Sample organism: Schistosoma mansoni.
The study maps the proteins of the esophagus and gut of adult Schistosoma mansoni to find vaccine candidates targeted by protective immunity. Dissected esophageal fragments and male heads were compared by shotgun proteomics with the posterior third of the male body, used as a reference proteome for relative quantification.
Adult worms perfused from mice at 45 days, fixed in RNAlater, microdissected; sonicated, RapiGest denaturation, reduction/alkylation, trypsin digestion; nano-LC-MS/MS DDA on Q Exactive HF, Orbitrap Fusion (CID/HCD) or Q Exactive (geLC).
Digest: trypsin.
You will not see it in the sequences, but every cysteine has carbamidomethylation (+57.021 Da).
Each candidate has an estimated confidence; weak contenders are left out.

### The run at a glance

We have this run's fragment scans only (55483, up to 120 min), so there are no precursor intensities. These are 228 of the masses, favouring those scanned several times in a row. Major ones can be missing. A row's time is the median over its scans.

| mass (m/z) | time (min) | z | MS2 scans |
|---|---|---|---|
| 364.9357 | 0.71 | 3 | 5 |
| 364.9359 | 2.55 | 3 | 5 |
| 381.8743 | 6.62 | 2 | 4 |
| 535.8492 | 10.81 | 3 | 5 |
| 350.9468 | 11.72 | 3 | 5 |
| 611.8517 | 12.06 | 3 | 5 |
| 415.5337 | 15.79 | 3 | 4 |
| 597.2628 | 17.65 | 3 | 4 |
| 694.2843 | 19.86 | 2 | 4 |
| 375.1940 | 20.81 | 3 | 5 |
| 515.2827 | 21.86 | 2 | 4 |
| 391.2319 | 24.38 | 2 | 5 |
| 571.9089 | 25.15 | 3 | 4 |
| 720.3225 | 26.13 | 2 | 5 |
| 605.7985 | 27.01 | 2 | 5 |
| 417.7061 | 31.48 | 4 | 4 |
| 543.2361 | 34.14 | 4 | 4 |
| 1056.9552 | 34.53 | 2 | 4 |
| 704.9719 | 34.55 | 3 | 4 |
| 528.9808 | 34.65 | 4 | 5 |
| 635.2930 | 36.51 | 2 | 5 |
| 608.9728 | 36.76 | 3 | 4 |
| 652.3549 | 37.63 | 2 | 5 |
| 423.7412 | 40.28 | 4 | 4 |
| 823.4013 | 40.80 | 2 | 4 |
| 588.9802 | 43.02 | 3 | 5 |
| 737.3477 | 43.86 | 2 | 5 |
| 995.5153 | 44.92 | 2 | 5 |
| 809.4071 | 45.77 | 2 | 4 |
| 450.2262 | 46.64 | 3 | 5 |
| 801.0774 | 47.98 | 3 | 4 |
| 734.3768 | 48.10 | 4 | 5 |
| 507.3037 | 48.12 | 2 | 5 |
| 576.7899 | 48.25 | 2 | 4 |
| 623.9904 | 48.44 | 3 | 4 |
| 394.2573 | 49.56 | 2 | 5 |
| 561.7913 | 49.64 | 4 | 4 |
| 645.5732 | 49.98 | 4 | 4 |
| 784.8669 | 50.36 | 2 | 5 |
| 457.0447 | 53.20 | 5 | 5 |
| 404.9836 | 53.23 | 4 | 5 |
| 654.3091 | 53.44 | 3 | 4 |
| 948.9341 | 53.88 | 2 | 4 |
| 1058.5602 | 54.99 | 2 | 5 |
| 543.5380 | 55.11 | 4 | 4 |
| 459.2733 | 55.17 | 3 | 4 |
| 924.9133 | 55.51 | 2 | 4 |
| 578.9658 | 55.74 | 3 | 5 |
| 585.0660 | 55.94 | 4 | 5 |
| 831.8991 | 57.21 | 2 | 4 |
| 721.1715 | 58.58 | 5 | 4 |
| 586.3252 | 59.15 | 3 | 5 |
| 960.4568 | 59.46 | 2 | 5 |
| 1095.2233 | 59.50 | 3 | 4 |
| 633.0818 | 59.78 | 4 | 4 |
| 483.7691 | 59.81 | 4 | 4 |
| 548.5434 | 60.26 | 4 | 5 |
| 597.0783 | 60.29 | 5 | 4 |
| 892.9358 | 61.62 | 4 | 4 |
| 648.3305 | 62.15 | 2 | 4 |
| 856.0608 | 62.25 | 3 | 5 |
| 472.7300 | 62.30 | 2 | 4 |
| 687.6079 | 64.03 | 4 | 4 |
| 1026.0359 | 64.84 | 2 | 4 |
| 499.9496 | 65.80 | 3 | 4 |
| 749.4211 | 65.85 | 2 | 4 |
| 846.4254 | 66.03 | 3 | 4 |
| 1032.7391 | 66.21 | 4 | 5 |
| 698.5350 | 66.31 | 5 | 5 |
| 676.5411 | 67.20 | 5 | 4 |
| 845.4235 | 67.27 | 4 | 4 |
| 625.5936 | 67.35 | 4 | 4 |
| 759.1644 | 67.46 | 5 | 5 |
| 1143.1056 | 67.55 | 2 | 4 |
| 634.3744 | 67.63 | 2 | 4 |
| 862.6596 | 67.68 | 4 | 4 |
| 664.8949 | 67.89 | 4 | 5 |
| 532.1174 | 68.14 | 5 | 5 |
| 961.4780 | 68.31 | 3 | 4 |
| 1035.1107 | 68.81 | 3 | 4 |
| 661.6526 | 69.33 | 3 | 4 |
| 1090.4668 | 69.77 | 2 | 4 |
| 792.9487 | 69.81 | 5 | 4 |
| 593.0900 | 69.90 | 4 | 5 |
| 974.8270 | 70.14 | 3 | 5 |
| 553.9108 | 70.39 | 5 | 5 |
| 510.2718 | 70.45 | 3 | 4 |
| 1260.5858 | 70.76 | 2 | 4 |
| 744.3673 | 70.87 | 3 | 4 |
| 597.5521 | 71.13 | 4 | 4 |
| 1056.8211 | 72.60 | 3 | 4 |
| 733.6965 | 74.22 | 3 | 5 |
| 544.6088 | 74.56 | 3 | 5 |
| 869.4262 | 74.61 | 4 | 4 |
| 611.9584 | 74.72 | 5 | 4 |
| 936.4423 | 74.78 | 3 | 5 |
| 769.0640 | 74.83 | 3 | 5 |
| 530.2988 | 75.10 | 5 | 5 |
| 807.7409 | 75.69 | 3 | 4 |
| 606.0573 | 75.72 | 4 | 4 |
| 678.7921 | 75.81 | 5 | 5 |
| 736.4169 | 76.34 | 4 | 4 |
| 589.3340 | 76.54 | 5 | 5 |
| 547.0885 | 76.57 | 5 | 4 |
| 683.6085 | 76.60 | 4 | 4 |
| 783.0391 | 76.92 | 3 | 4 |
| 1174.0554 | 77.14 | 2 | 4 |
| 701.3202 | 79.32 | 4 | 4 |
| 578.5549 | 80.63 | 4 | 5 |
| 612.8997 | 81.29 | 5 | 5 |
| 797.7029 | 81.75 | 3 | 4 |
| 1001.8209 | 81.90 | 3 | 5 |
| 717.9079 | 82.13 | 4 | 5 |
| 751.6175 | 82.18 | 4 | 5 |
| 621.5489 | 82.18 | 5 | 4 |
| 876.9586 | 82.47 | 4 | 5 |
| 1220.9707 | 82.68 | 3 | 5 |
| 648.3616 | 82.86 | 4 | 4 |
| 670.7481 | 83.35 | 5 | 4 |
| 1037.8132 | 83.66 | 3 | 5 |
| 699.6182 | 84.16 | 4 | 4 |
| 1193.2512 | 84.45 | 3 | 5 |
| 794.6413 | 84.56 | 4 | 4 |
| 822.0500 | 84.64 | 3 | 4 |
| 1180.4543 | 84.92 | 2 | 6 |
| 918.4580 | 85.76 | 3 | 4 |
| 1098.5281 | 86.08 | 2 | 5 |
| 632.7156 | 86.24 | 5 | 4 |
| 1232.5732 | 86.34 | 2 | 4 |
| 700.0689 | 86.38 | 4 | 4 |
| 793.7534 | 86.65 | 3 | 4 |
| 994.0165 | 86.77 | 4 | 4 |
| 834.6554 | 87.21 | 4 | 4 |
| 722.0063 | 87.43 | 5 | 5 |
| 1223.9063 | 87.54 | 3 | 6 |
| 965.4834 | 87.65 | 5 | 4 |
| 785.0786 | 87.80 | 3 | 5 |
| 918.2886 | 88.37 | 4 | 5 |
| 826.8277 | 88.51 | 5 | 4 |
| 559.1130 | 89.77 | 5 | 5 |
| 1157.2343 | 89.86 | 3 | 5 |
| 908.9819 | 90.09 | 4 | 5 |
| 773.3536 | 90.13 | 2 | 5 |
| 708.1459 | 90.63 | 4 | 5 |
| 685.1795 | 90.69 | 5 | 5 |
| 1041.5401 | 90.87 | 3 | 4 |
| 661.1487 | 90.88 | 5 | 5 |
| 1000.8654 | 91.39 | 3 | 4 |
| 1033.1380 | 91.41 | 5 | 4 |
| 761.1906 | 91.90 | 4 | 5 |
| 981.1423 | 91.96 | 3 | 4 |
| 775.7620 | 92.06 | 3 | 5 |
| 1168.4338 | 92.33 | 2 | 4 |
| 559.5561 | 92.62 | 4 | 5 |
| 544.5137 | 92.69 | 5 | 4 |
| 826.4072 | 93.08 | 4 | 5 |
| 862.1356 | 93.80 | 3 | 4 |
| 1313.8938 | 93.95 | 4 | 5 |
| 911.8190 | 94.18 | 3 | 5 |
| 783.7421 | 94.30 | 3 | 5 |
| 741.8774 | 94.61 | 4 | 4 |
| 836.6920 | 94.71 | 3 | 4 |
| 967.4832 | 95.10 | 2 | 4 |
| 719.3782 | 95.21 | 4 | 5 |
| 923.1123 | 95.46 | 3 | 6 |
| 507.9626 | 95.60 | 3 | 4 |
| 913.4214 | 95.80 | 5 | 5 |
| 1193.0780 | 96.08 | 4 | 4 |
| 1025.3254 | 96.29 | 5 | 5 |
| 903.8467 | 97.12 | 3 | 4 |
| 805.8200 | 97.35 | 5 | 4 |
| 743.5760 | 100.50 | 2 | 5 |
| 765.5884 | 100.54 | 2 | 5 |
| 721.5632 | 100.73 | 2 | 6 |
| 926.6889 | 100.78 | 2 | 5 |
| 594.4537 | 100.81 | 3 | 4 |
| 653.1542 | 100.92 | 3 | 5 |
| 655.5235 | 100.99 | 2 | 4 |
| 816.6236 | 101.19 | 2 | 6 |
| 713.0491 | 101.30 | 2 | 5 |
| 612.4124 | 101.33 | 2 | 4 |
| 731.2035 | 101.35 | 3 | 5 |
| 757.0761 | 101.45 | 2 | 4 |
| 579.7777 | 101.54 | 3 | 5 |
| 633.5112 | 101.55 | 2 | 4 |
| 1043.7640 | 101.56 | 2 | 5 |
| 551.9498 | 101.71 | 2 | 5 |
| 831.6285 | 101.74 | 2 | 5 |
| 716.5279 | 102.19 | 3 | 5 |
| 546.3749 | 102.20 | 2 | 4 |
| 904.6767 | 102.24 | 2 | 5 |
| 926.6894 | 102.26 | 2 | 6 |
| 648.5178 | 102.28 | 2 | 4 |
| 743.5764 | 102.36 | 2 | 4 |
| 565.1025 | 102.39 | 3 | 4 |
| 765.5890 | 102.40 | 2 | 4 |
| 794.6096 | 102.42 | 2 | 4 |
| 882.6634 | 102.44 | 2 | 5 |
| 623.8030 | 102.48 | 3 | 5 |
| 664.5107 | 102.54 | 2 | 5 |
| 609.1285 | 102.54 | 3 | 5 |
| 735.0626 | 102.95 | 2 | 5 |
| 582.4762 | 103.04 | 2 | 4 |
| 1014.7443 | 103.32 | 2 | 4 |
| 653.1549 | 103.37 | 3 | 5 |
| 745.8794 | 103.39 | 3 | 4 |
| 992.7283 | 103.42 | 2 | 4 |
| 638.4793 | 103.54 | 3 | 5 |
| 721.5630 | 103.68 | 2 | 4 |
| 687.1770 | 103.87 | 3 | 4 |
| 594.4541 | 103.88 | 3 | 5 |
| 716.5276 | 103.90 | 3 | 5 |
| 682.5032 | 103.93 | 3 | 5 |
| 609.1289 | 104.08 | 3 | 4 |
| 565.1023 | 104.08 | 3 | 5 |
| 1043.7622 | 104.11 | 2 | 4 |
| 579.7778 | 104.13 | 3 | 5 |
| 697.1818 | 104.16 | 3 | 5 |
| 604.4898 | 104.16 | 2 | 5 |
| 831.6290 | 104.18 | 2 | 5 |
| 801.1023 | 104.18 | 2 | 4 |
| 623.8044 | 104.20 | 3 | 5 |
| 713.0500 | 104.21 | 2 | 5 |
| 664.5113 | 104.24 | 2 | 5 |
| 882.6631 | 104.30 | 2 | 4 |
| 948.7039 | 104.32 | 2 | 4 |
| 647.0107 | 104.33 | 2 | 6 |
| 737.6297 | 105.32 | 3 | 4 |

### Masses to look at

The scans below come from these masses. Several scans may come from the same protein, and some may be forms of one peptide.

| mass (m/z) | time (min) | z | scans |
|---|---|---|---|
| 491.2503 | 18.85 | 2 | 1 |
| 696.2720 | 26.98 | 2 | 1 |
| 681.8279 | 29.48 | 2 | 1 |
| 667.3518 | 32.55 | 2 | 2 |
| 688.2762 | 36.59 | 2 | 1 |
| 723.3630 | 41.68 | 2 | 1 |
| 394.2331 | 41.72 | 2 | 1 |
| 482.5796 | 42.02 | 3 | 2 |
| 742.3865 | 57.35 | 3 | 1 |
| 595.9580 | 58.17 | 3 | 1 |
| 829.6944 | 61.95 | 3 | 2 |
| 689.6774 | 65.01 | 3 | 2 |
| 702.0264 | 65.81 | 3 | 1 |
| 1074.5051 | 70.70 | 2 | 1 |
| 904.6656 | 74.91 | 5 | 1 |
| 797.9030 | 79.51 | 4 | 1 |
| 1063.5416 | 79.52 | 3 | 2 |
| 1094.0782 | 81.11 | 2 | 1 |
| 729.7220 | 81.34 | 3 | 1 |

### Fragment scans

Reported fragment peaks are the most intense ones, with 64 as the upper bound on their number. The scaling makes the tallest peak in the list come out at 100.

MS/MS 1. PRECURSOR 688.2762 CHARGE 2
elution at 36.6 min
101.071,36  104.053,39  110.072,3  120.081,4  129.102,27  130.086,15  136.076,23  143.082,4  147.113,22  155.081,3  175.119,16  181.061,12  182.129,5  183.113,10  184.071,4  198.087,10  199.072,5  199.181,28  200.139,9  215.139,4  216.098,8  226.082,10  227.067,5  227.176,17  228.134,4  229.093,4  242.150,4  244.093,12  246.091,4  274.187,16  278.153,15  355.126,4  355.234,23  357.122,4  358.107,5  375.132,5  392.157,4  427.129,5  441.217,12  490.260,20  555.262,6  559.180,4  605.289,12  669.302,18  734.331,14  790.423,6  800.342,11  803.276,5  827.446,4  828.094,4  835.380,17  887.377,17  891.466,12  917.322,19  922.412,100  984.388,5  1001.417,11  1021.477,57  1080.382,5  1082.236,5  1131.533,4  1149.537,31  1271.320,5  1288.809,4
Fragment matches:
ion	m/z
a1	101.07
immonium M	104.05
y1-H2O	129.10
y1-NH3	130.09
immonium Y	136.08
y1	147.11
a2	216.10
b2-H2O	226.08
b2-NH3	227.07
b2	244.09
y2	278.15
b3-H2O	357.12
b3-NH3	358.11
b3	375.13
int. NNY	392.16
y3	441.22
y4	555.26
b5-NH3	559.18
y5	669.30
y6	800.34
b7-H2O	803.28
y7	887.38
b8-H2O	917.32
y8-NH3	984.39
y8	1001.42
b9-H2O	1080.38
Proposed peptide: QDMNSMNNYMK (0.99)
Protein: Uncharacterized protein (c15790_g1_i1, A0A146MG53)

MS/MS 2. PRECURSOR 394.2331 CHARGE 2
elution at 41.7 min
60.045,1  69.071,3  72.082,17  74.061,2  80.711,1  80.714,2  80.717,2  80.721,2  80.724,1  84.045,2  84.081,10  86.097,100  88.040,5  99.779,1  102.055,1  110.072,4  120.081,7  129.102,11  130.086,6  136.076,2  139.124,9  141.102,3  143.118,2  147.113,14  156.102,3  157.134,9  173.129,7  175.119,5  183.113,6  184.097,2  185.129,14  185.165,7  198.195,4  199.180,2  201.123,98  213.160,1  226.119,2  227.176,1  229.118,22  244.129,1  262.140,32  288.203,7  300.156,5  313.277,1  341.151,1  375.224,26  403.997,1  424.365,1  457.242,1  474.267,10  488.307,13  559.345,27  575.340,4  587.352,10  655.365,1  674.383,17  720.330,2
Fragment matches:
ion	m/z
immonium K-NH3	84.08
immonium L/I	86.10
a1	88.04
y1-H2O	129.10
y1-NH3	130.09
y1	147.11
int. LA-CO	157.13
int. LA	185.13
int. II-CO	199.18
a2	201.12
int. II	227.18
b2	229.12
y2-H2O	244.13
y2	262.14
b3	300.16
y3	375.22
y4	488.31
y5	559.35
Proposed peptide: DLAIIDK (0.85); DLALLDK (0.15)
Protein: 3'(2'),5'-bisphosphate nucleotidase 1 (G4V7H0)

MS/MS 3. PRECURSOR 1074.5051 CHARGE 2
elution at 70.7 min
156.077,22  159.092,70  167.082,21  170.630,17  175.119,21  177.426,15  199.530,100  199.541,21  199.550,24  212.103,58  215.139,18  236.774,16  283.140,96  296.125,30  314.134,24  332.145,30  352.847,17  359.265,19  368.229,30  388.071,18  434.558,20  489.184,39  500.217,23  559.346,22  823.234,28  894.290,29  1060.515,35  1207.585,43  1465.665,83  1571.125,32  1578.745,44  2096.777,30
Fragment matches:
ion	m/z
int. APN	283.14
y3	359.27
y5	559.35
y9	1060.52
y10	1207.59
y12	1465.67
y13	1578.75
Proposed peptide: TDAPNALEEFENEEAEIVK (0.90)
Protein: Putative zinc finger protein (G4VKL6)

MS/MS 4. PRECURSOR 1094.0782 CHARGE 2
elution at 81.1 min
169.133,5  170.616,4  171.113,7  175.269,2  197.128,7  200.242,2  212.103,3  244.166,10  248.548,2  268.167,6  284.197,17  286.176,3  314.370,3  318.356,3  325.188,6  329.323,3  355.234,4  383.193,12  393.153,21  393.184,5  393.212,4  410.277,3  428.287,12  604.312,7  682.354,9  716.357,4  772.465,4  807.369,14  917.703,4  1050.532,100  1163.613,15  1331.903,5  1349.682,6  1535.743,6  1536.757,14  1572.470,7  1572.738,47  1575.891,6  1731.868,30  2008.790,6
Fragment matches:
ion	m/z
int. PV-CO	169.13
b2	171.11
int. PV	197.13
y2	244.17
int. PVA	268.17
b3	284.20
int. LAT	286.18
b4	355.23
int. PVAD	383.19
y5	604.31
int. PVADWL	682.35
y9	1050.53
y10	1163.61
y11	1349.68
y13	1535.74
y15	1731.87
Proposed peptide: GILATPVADWLPSYVSCLPK (0.99)
Protein: 3'(2'),5'-bisphosphate nucleotidase 1 (G4V7H0)

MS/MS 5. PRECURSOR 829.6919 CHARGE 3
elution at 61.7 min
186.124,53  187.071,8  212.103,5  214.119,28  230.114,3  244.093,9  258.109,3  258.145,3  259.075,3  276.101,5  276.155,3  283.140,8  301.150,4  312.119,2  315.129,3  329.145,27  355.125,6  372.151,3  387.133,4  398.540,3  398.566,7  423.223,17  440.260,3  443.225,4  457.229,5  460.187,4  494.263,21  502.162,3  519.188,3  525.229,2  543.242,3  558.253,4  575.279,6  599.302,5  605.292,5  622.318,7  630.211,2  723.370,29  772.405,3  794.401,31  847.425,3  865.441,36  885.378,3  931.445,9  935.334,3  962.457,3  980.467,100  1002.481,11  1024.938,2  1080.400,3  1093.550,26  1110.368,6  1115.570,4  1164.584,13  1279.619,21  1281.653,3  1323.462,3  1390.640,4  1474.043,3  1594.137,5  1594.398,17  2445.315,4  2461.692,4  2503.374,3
Fragment matches:
ion	m/z
a2	186.12
int. DA	187.07
int. TQ-H2O	212.10
b2	214.12
int. TQ	230.11
int. QD	244.09
int. DAA	258.11
y2-H2O	258.15
int. M[Oxidation]Q	276.10
y2	276.16
a3	301.15
b3-NH3	312.12
int. QDA	315.13
b3	329.15
int. QQD	372.15
y3	423.22
b4	460.19
y4	494.26
int. M[Oxidation]QQD	519.19
y5-NH3	605.29
y5	622.32
y6	723.37
y7	794.40
y8-H2O	847.43
y8	865.44
y9-H2O	962.46
y9	980.47
b9	1080.40
y10	1093.55
y11	1164.58
y12	1279.62
y13-NH3	1390.64
Proposed peptide: NVDMSEEM[Oxidation]QQDAIDAATQAFEK (0.95)
Protein: Dynein light chain (A0A5K4F7F9)

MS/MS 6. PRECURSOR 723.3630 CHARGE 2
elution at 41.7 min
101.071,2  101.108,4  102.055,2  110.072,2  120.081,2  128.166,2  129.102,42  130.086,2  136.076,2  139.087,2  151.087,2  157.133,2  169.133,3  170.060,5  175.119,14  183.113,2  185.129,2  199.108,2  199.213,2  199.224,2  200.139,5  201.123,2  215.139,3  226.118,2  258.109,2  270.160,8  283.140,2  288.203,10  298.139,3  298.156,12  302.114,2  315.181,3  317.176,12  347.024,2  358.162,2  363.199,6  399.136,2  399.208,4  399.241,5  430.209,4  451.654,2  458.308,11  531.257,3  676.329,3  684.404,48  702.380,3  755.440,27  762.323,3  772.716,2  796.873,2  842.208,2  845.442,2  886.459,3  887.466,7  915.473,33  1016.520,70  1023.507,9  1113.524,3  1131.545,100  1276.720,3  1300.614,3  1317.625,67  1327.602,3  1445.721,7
Fragment matches:
ion	m/z
a1	101.11
immonium E	102.06
y1	175.12
y2	288.20
int. APE	298.14
b2-NH3	298.16
int. WD	302.11
b2	315.18
b3	430.21
y4	458.31
b4	531.26
y6	684.40
y7	755.44
b6	762.32
y8	915.47
y9	1016.52
y10	1131.55
y11	1317.63
precursor	1445.72
Proposed peptide: KWDTCAPEAVLR (0.99)
Protein: 3'(2'),5'-bisphosphate nucleotidase 1 (G4V7H0)
Likely co-fragmented peptide: IEDVTPIPTDSTR/2 at m/z 722.37, with b3 358.16, y3 363.20, y6 676.33, y8 886.46

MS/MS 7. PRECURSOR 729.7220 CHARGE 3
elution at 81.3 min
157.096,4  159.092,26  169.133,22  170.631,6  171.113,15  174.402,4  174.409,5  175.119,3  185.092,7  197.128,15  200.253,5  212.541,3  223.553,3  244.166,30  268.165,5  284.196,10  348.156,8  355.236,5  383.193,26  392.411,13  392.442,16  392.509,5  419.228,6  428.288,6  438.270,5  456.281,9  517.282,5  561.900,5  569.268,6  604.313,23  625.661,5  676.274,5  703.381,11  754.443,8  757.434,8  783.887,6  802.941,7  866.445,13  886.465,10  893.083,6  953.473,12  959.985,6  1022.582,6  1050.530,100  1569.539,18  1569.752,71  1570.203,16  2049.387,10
The same neutral mass as scan 4, at another charge and at about the same time. Recurring here: scan 4's b2, b3, b4, y2, y5 and y9.
Fragment matches:
ion	m/z
int. PS-CO	157.10
immonium W	159.09
int. PV-CO	169.13
b2	171.11
int. PS	185.09
int. PV	197.13
y2	244.17
int. PVA	268.17
b3	284.20
int. PSY	348.16
b4	355.24
int. PVAD	383.19
a5	428.29
b5-H2O	438.27
b5	456.28
y4	517.28
y5	604.31
y6	703.38
y7	866.45
y8	953.47
y9	1050.53
Proposed peptide: GILATPVADWLPSYVSCLPK (0.99)
Protein: 3'(2'),5'-bisphosphate nucleotidase 1 (G4V7H0)

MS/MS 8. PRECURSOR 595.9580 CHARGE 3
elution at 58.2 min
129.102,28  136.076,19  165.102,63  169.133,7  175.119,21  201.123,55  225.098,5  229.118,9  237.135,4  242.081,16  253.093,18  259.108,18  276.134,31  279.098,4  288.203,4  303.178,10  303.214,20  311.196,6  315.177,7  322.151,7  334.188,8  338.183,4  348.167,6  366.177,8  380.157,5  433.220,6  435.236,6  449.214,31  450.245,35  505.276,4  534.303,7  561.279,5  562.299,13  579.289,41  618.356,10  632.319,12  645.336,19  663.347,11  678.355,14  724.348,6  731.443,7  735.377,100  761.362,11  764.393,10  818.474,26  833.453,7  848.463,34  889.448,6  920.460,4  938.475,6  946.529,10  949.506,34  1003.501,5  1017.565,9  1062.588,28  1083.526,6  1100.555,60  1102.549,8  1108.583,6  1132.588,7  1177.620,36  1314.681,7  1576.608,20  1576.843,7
Fragment matches:
ion	m/z
immonium Y	136.08
y1	175.12
a2	201.12
b2	229.12
y2	303.21
y4	505.28
y5	618.36
y6	731.44
y7	818.47
y8	946.53
y9	1017.57
y10	1132.59
Proposed peptide: DIYDFDAQSIISDKR (0.99)
Protein: Putative zinc finger protein (G4VKL6)
Likely co-fragmented peptide: FQPVHDLTIGVEFGAR/3 at m/z 595.98, with b2 276.13, y3 303.18, y4 450.25, y5 579.29, y6 678.36, y7 735.38, y8 848.46, b8 938.48, y9 949.51, y10 1062.59, b10 1108.58, y11 1177.62, y12 1314.68

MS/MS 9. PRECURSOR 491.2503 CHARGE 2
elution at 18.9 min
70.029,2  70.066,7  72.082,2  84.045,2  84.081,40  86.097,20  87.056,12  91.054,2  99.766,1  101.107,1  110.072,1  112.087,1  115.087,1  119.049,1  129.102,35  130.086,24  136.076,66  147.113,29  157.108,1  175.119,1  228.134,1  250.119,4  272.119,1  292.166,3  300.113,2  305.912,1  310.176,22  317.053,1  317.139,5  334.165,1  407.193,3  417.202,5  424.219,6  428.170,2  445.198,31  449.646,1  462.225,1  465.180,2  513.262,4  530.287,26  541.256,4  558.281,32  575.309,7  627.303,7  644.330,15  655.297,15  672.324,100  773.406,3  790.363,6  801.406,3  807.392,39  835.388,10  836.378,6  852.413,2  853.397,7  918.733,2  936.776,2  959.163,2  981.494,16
Fragment matches:
ion	m/z
immonium Q-NH3	84.05
immonium K-NH3	84.08
immonium L/I	86.10
immonium N	87.06
immonium K	101.11
immonium R-NH3	112.09
y1-H2O	129.10
y1-NH3	130.09
immonium Y	136.08
y1	147.11
int. LN	228.13
y2-H2O	292.17
b2-NH3	300.11
y2	310.18
b2	317.14
y3-NH3	407.19
a3	417.20
y3	424.22
b3-NH3	428.17
b3	445.20
a4	530.29
b4-NH3	541.26
b4	558.28
a5	644.33
b5-NH3	655.30
b5	672.32
a6	807.39
b6	835.39
precursor	981.49
Proposed peptide: RCQLNYK (0.99)
Protein: Uncharacterized protein (c15790_g1_i1, A0A146MG53)

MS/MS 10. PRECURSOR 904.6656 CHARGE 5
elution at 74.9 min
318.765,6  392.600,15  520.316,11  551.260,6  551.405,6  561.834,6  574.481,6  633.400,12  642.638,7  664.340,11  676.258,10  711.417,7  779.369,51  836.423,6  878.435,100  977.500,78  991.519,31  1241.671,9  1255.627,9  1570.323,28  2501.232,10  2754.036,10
Fragment matches: no assignments
Proposed peptide: not identified

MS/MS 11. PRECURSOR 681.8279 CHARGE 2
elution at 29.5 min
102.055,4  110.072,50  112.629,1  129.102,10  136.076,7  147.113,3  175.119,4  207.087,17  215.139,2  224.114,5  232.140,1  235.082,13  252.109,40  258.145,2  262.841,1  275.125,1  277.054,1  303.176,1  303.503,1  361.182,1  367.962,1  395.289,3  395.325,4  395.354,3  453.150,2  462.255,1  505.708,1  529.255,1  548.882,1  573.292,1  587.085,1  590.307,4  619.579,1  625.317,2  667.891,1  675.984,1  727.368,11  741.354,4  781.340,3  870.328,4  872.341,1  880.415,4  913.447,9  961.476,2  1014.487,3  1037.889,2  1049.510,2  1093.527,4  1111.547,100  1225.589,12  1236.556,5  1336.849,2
Fragment matches:
ion	m/z
immonium H	110.07
y1	175.12
a2	224.11
y2	232.14
b2-NH3	235.08
b2	252.11
y5	590.31
y6	727.37
int. PTWHCV	781.34
y7	913.45
y8	1014.49
y9-H2O	1093.53
y9	1111.55
y10	1225.59
Proposed peptide: HNPTWHCVVGR (0.99)
Protein: Dynein light chain (A0A5K4F7F9)

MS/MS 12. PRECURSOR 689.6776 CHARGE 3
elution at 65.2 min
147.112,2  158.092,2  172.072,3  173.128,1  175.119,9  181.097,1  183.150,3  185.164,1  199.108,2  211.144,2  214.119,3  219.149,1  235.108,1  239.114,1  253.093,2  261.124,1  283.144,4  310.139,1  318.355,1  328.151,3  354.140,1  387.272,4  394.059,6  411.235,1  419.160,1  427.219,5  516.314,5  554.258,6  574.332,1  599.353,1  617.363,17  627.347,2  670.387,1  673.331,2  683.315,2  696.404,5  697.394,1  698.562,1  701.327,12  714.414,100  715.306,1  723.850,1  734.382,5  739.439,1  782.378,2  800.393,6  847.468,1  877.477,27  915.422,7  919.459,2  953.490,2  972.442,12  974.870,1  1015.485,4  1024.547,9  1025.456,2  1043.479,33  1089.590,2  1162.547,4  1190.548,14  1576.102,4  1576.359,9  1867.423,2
Fragment matches:
ion	m/z
y1-NH3	158.09
a2	173.13
y1	175.12
int. PT-H2O	181.10
int. PT	199.11
int. TH	239.11
int. HD	253.09
int. YP	261.12
int. PTE-H2O	310.14
int. PTE	328.15
int. THD	354.14
y3	387.27
int. PTEV	427.22
y4	516.31
b5	554.26
y5-H2O	599.35
y5	617.36
a6	673.33
b6-H2O	683.32
y6-H2O	696.40
y6-NH3	697.39
b6	701.33
y6	714.41
b7-H2O	782.38
b7	800.39
y7	877.48
b8	915.42
b9	972.44
a10	1015.49
y8	1024.55
b10	1043.48
a11	1162.55
b11	1190.55
Proposed peptide: SLTHDFVDGAFYPTEVLR (0.99)
Protein: 3'(2'),5'-bisphosphate nucleotidase 1 (G4V7H0)

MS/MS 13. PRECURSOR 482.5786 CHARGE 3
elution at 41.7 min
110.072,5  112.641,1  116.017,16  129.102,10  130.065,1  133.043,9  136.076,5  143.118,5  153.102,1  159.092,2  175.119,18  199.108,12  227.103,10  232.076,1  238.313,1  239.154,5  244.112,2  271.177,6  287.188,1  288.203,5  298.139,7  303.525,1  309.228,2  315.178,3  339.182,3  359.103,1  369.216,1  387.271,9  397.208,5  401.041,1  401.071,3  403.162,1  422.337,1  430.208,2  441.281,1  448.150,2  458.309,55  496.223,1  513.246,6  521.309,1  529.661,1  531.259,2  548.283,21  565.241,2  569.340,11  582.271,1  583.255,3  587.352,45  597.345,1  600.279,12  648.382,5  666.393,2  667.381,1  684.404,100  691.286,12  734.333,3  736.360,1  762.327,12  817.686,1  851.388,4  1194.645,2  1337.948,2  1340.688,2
The same neutral mass as scan 6, at another charge and at about the same time. The peaks in common include that scan's b2, b3, b4, b6, y1, y2, y4 and y6.
Fragment matches:
ion	m/z
immonium C(cam)	133.04
immonium W	159.09
y1	175.12
int. PE-CO	199.11
int. PE	227.10
int. CA	232.08
y2-NH3	271.18
a2	287.19
y2	288.20
int. APE	298.14
b2	315.18
y7-H2O++	369.22
y3	387.27
int. PEAV	397.21
int. WDT	403.16
b3	430.21
y4-NH3	441.28
int. DTCA	448.15
y4	458.31
b4-H2O	513.25
b4	531.26
y5-H2O	569.34
y5	587.35
y6-H2O	666.39
y6-NH3	667.38
y6	684.40
b5	691.29
a6	734.33
b6	762.33
Proposed peptide: KWDTCAPEAVLR (0.99)
Protein: 3'(2'),5'-bisphosphate nucleotidase 1 (G4V7H0)

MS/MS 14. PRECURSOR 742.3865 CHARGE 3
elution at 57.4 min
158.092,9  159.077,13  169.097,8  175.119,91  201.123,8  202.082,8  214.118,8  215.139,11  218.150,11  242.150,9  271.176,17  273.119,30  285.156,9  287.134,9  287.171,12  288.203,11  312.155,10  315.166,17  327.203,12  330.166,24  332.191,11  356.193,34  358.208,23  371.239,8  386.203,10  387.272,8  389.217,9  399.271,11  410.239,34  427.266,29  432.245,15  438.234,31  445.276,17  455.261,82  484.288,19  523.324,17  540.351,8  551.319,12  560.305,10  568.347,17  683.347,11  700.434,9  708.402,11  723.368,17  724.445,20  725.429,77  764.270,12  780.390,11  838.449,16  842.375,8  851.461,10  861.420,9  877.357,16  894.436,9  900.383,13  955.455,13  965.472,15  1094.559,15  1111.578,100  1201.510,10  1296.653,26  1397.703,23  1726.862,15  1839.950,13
Fragment matches:
ion	m/z
b2	159.08
y2-NH3	201.12
int. SGG	202.08
y2	218.15
b4	273.12
int. TGQ	287.13
int. LTD-H2O	312.16
y3-NH3	315.17
int. LTD	330.17
y3	332.19
a5	358.21
b5	386.20
int. PYK	389.22
y4-H2O	427.27
y4	445.28
y5	560.31
y6	723.37
int. PYKYDL	780.39
y7	851.46
y9-NH3	1094.56
y9	1111.58
y11	1296.65
y12	1397.70
y15	1726.86
y16	1839.95
Proposed peptide: ASGGILTDLTGQPYKYDLNAK (0.99)
Protein: 3'(2'),5'-bisphosphate nucleotidase 1 (G4V7H0)

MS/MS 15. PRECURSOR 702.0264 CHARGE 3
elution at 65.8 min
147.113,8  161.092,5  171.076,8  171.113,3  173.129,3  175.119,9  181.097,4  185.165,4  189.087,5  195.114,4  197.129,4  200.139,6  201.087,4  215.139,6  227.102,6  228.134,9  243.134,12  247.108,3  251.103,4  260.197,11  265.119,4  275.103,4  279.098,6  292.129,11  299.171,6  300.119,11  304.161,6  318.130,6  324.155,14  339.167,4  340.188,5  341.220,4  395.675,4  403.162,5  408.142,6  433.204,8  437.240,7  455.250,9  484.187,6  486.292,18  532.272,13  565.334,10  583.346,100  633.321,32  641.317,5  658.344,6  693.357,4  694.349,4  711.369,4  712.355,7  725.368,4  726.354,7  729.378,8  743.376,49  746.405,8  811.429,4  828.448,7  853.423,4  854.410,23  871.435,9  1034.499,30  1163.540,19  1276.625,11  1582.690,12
Fragment matches:
ion	m/z
y1	147.11
a2	161.09
b2-H2O	171.08
int. AV	171.11
b2	189.09
int. PP	195.11
int. LN-CO	200.14
int. EL-CO	215.14
int. PE	227.10
int. LN	228.13
int. EL	243.13
y2	260.20
int. YQ	292.13
int. NLA	299.17
b3-H2O	300.12
b3	318.13
int. PPE	324.16
int. PEL	340.19
int. LNL	341.22
int. PPEL	437.24
int. CPPE	484.19
y4	486.29
y5-H2O	565.33
y5	583.35
b6-NH3	641.32
b6	658.34
b7-H2O	711.37
b7-NH3	712.36
y6-H2O	725.37
y6-NH3	726.35
b7	729.38
y6	743.38
b8	828.45
y7-H2O	853.42
y7-NH3	854.41
y7	871.44
y8	1034.50
y9	1163.54
y10	1276.63
Proposed peptide: STELNLAVLEYQCPPELK (0.99)
Protein: 3'(2'),5'-bisphosphate nucleotidase 1 (G4V7H0)

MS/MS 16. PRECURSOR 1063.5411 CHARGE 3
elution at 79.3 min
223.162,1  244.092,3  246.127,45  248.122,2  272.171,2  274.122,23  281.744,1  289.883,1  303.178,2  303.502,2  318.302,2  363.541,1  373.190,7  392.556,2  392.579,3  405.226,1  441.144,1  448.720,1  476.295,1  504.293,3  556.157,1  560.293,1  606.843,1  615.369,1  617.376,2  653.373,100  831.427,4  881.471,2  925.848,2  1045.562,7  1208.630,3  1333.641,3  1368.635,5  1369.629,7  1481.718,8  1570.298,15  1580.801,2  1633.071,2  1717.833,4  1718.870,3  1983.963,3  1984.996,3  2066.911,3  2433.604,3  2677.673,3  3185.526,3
Fragment matches:
ion	m/z
int. NE	244.09
a2	246.13
y2	272.17
b2	274.12
b3	373.19
int. PGLH	405.23
int. PGLHV	504.29
int. PGLHVI	617.38
y6	653.37
y8	881.47
y13	1368.64
y13 M+1	1369.63
y14	1481.72
y15	1580.80
y16	1717.83
y19	1985.00
Proposed peptide: CIVQSLNEIFPGLHVIGEEGDLDPGNLPR (0.90)
Protein: 3'(2'),5'-bisphosphate nucleotidase 1 (G4V7H0)

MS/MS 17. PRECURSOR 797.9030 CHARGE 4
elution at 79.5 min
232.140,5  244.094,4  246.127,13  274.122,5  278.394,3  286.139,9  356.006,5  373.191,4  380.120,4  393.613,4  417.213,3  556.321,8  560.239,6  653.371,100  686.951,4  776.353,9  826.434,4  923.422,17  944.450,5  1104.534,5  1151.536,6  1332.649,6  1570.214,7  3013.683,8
The same neutral mass as scan 16, at another charge and at about the same time. Shared peaks include that scan's b2, b3 and y6.
Fragment matches:
ion	m/z
int. NE	244.09
a2	246.13
b2	274.12
int. GDL	286.14
b3	373.19
y5	556.32
y6	653.37
b8	944.45
Proposed peptide: CIVQSLNEIFPGLHVIGEEGDLDPGNLPR (0.60)
Protein: 3'(2'),5'-bisphosphate nucleotidase 1 (G4V7H0), if the peptide is right

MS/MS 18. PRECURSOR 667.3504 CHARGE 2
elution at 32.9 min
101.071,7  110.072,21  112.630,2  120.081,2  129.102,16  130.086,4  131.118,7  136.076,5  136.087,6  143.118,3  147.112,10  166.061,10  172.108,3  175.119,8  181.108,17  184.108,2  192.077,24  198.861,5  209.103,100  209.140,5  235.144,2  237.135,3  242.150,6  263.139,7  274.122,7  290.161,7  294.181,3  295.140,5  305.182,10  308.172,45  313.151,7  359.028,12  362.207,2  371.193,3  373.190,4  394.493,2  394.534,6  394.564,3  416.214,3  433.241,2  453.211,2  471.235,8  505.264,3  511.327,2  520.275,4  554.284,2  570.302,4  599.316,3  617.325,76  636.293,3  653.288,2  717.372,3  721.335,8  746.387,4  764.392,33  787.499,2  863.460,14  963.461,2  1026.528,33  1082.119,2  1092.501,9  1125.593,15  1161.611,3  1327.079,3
Fragment matches:
ion	m/z
immonium Q	101.07
immonium H	110.07
immonium F	120.08
y1-H2O	129.10
y1-NH3	130.09
immonium Y	136.08
y1	147.11
a2	181.11
b2	209.10
int. HV-CO	209.14
int. VY-CO	235.14
int. HV	237.14
int. VY	263.14
b3-H2O	290.16
int. PSQ-H2O	295.14
y3	305.18
b3	308.17
int. PSQ	313.15
int. VYV	362.21
y4-NH3	416.21
y4	433.24
b4	471.24
y5	520.28
b5	570.30
y6-H2O	599.32
y6	617.33
b6	717.37
y7-H2O	746.39
y7	764.39
y8	863.46
y9	1026.53
y10	1125.59
Proposed peptide: AHVYVFPSQGTK (0.99)
Protein: 3'(2'),5'-bisphosphate nucleotidase 1 (G4V7H0)

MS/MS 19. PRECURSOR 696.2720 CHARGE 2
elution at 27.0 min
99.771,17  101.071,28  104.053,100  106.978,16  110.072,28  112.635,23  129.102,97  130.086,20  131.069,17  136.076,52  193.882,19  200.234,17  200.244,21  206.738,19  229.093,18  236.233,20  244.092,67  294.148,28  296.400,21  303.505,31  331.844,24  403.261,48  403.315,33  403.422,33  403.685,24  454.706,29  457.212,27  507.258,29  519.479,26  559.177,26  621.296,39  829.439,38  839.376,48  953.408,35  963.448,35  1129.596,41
Relative to scan 1, this peptide measures about 15.99 Da heavier. Shared peaks include that scan's b2. Moved by the same mass: scan 1's y2 to 294.15, y3 to 457.21.
Fragment matches:
ion	m/z
a1	101.07
immonium M	104.05
y1-H2O	129.10
y1-NH3	130.09
immonium Y	136.08
b2	244.09
y2	294.15
y3	457.21
y4-CH4SO	507.26
b5-NH3	559.18
y5-CH4SO	621.30
y7-CH4SO	839.38
y8-CH4SO	953.41
Proposed peptide: QDMNSMNNYM[Oxidation]K (0.90)
Protein: Uncharacterized protein (c15790_g1_i1, A0A146MG53)

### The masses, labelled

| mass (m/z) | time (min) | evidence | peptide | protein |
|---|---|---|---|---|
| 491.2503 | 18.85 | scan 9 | RCQLNYK | Uncharacterized protein (A0A146MG53) |
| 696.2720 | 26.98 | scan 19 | QDMNSMNNYM[Oxidation]K | Uncharacterized protein (A0A146MG53) |
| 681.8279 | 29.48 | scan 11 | HNPTWHCVVGR | Dynein light chain (A0A5K4F7F9) |
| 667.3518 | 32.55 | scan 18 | AHVYVFPSQGTK | 3'(2'),5'-bisphosphate nucleotidase 1 (G4V7H0) |
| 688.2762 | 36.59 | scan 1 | QDMNSMNNYMK | Uncharacterized protein (A0A146MG53) |
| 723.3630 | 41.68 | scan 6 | KWDTCAPEAVLR | 3'(2'),5'-bisphosphate nucleotidase 1 (G4V7H0) |
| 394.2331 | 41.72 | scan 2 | DLAIIDK | 3'(2'),5'-bisphosphate nucleotidase 1 (G4V7H0) |
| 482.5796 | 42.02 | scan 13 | KWDTCAPEAVLR | 3'(2'),5'-bisphosphate nucleotidase 1 (G4V7H0) |
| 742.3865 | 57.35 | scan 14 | ASGGILTDLTGQPYKYDLNAK | 3'(2'),5'-bisphosphate nucleotidase 1 (G4V7H0) |
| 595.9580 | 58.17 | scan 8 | DIYDFDAQSIISDKR | Putative zinc finger protein (G4VKL6) |
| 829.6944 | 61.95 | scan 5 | NVDMSEEM[Oxidation]QQDAIDAATQAFEK | Dynein light chain (A0A5K4F7F9) |
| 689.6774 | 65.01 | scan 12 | SLTHDFVDGAFYPTEVLR | 3'(2'),5'-bisphosphate nucleotidase 1 (G4V7H0) |
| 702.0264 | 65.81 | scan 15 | STELNLAVLEYQCPPELK | 3'(2'),5'-bisphosphate nucleotidase 1 (G4V7H0) |
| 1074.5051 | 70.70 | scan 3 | TDAPNALEEFENEEAEIVK | Putative zinc finger protein (G4VKL6) |
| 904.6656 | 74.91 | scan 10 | unknown | - |
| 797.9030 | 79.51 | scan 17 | CIVQSLNEIFPGLHVIGEEGDLDPGNLPR (uncertain) | 3'(2'),5'-bisphosphate nucleotidase 1 (G4V7H0), if the peptide is right |
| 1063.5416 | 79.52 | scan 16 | CIVQSLNEIFPGLHVIGEEGDLDPGNLPR | 3'(2'),5'-bisphosphate nucleotidase 1 (G4V7H0) |
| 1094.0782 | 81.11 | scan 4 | GILATPVADWLPSYVSCLPK | 3'(2'),5'-bisphosphate nucleotidase 1 (G4V7H0) |
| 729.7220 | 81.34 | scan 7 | GILATPVADWLPSYVSCLPK | 3'(2'),5'-bisphosphate nucleotidase 1 (G4V7H0) |

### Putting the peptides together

- Scans 1, 9 and 19: 2 peptides of Uncharacterized protein (c15790_g1_i1, A0A146MG53). These scans cover residues 99-105 and 134-144 of its 161 residues.
- Scans 2, 4, 6, 7, 12, 13, 14, 15, 16 and 18: 8 peptides of 3'(2'),5'-bisphosphate nucleotidase 1 (G4V7H0). These scans cover residues 32-38, 54-100, 213-230, 246-290 and 296-315 of its 325 residues. Scan 17 may belong here too.
- Scans 3 and 8: 2 peptides of Putative zinc finger protein (G4VKL6). These scans cover residues 234-248 and 1223-1241 of its 1813 residues.
- Scans 5 and 11: 2 peptides of Dynein light chain (A0A5K4F7F9). These scans cover residues 12-33 and 52-62 of its 91 residues.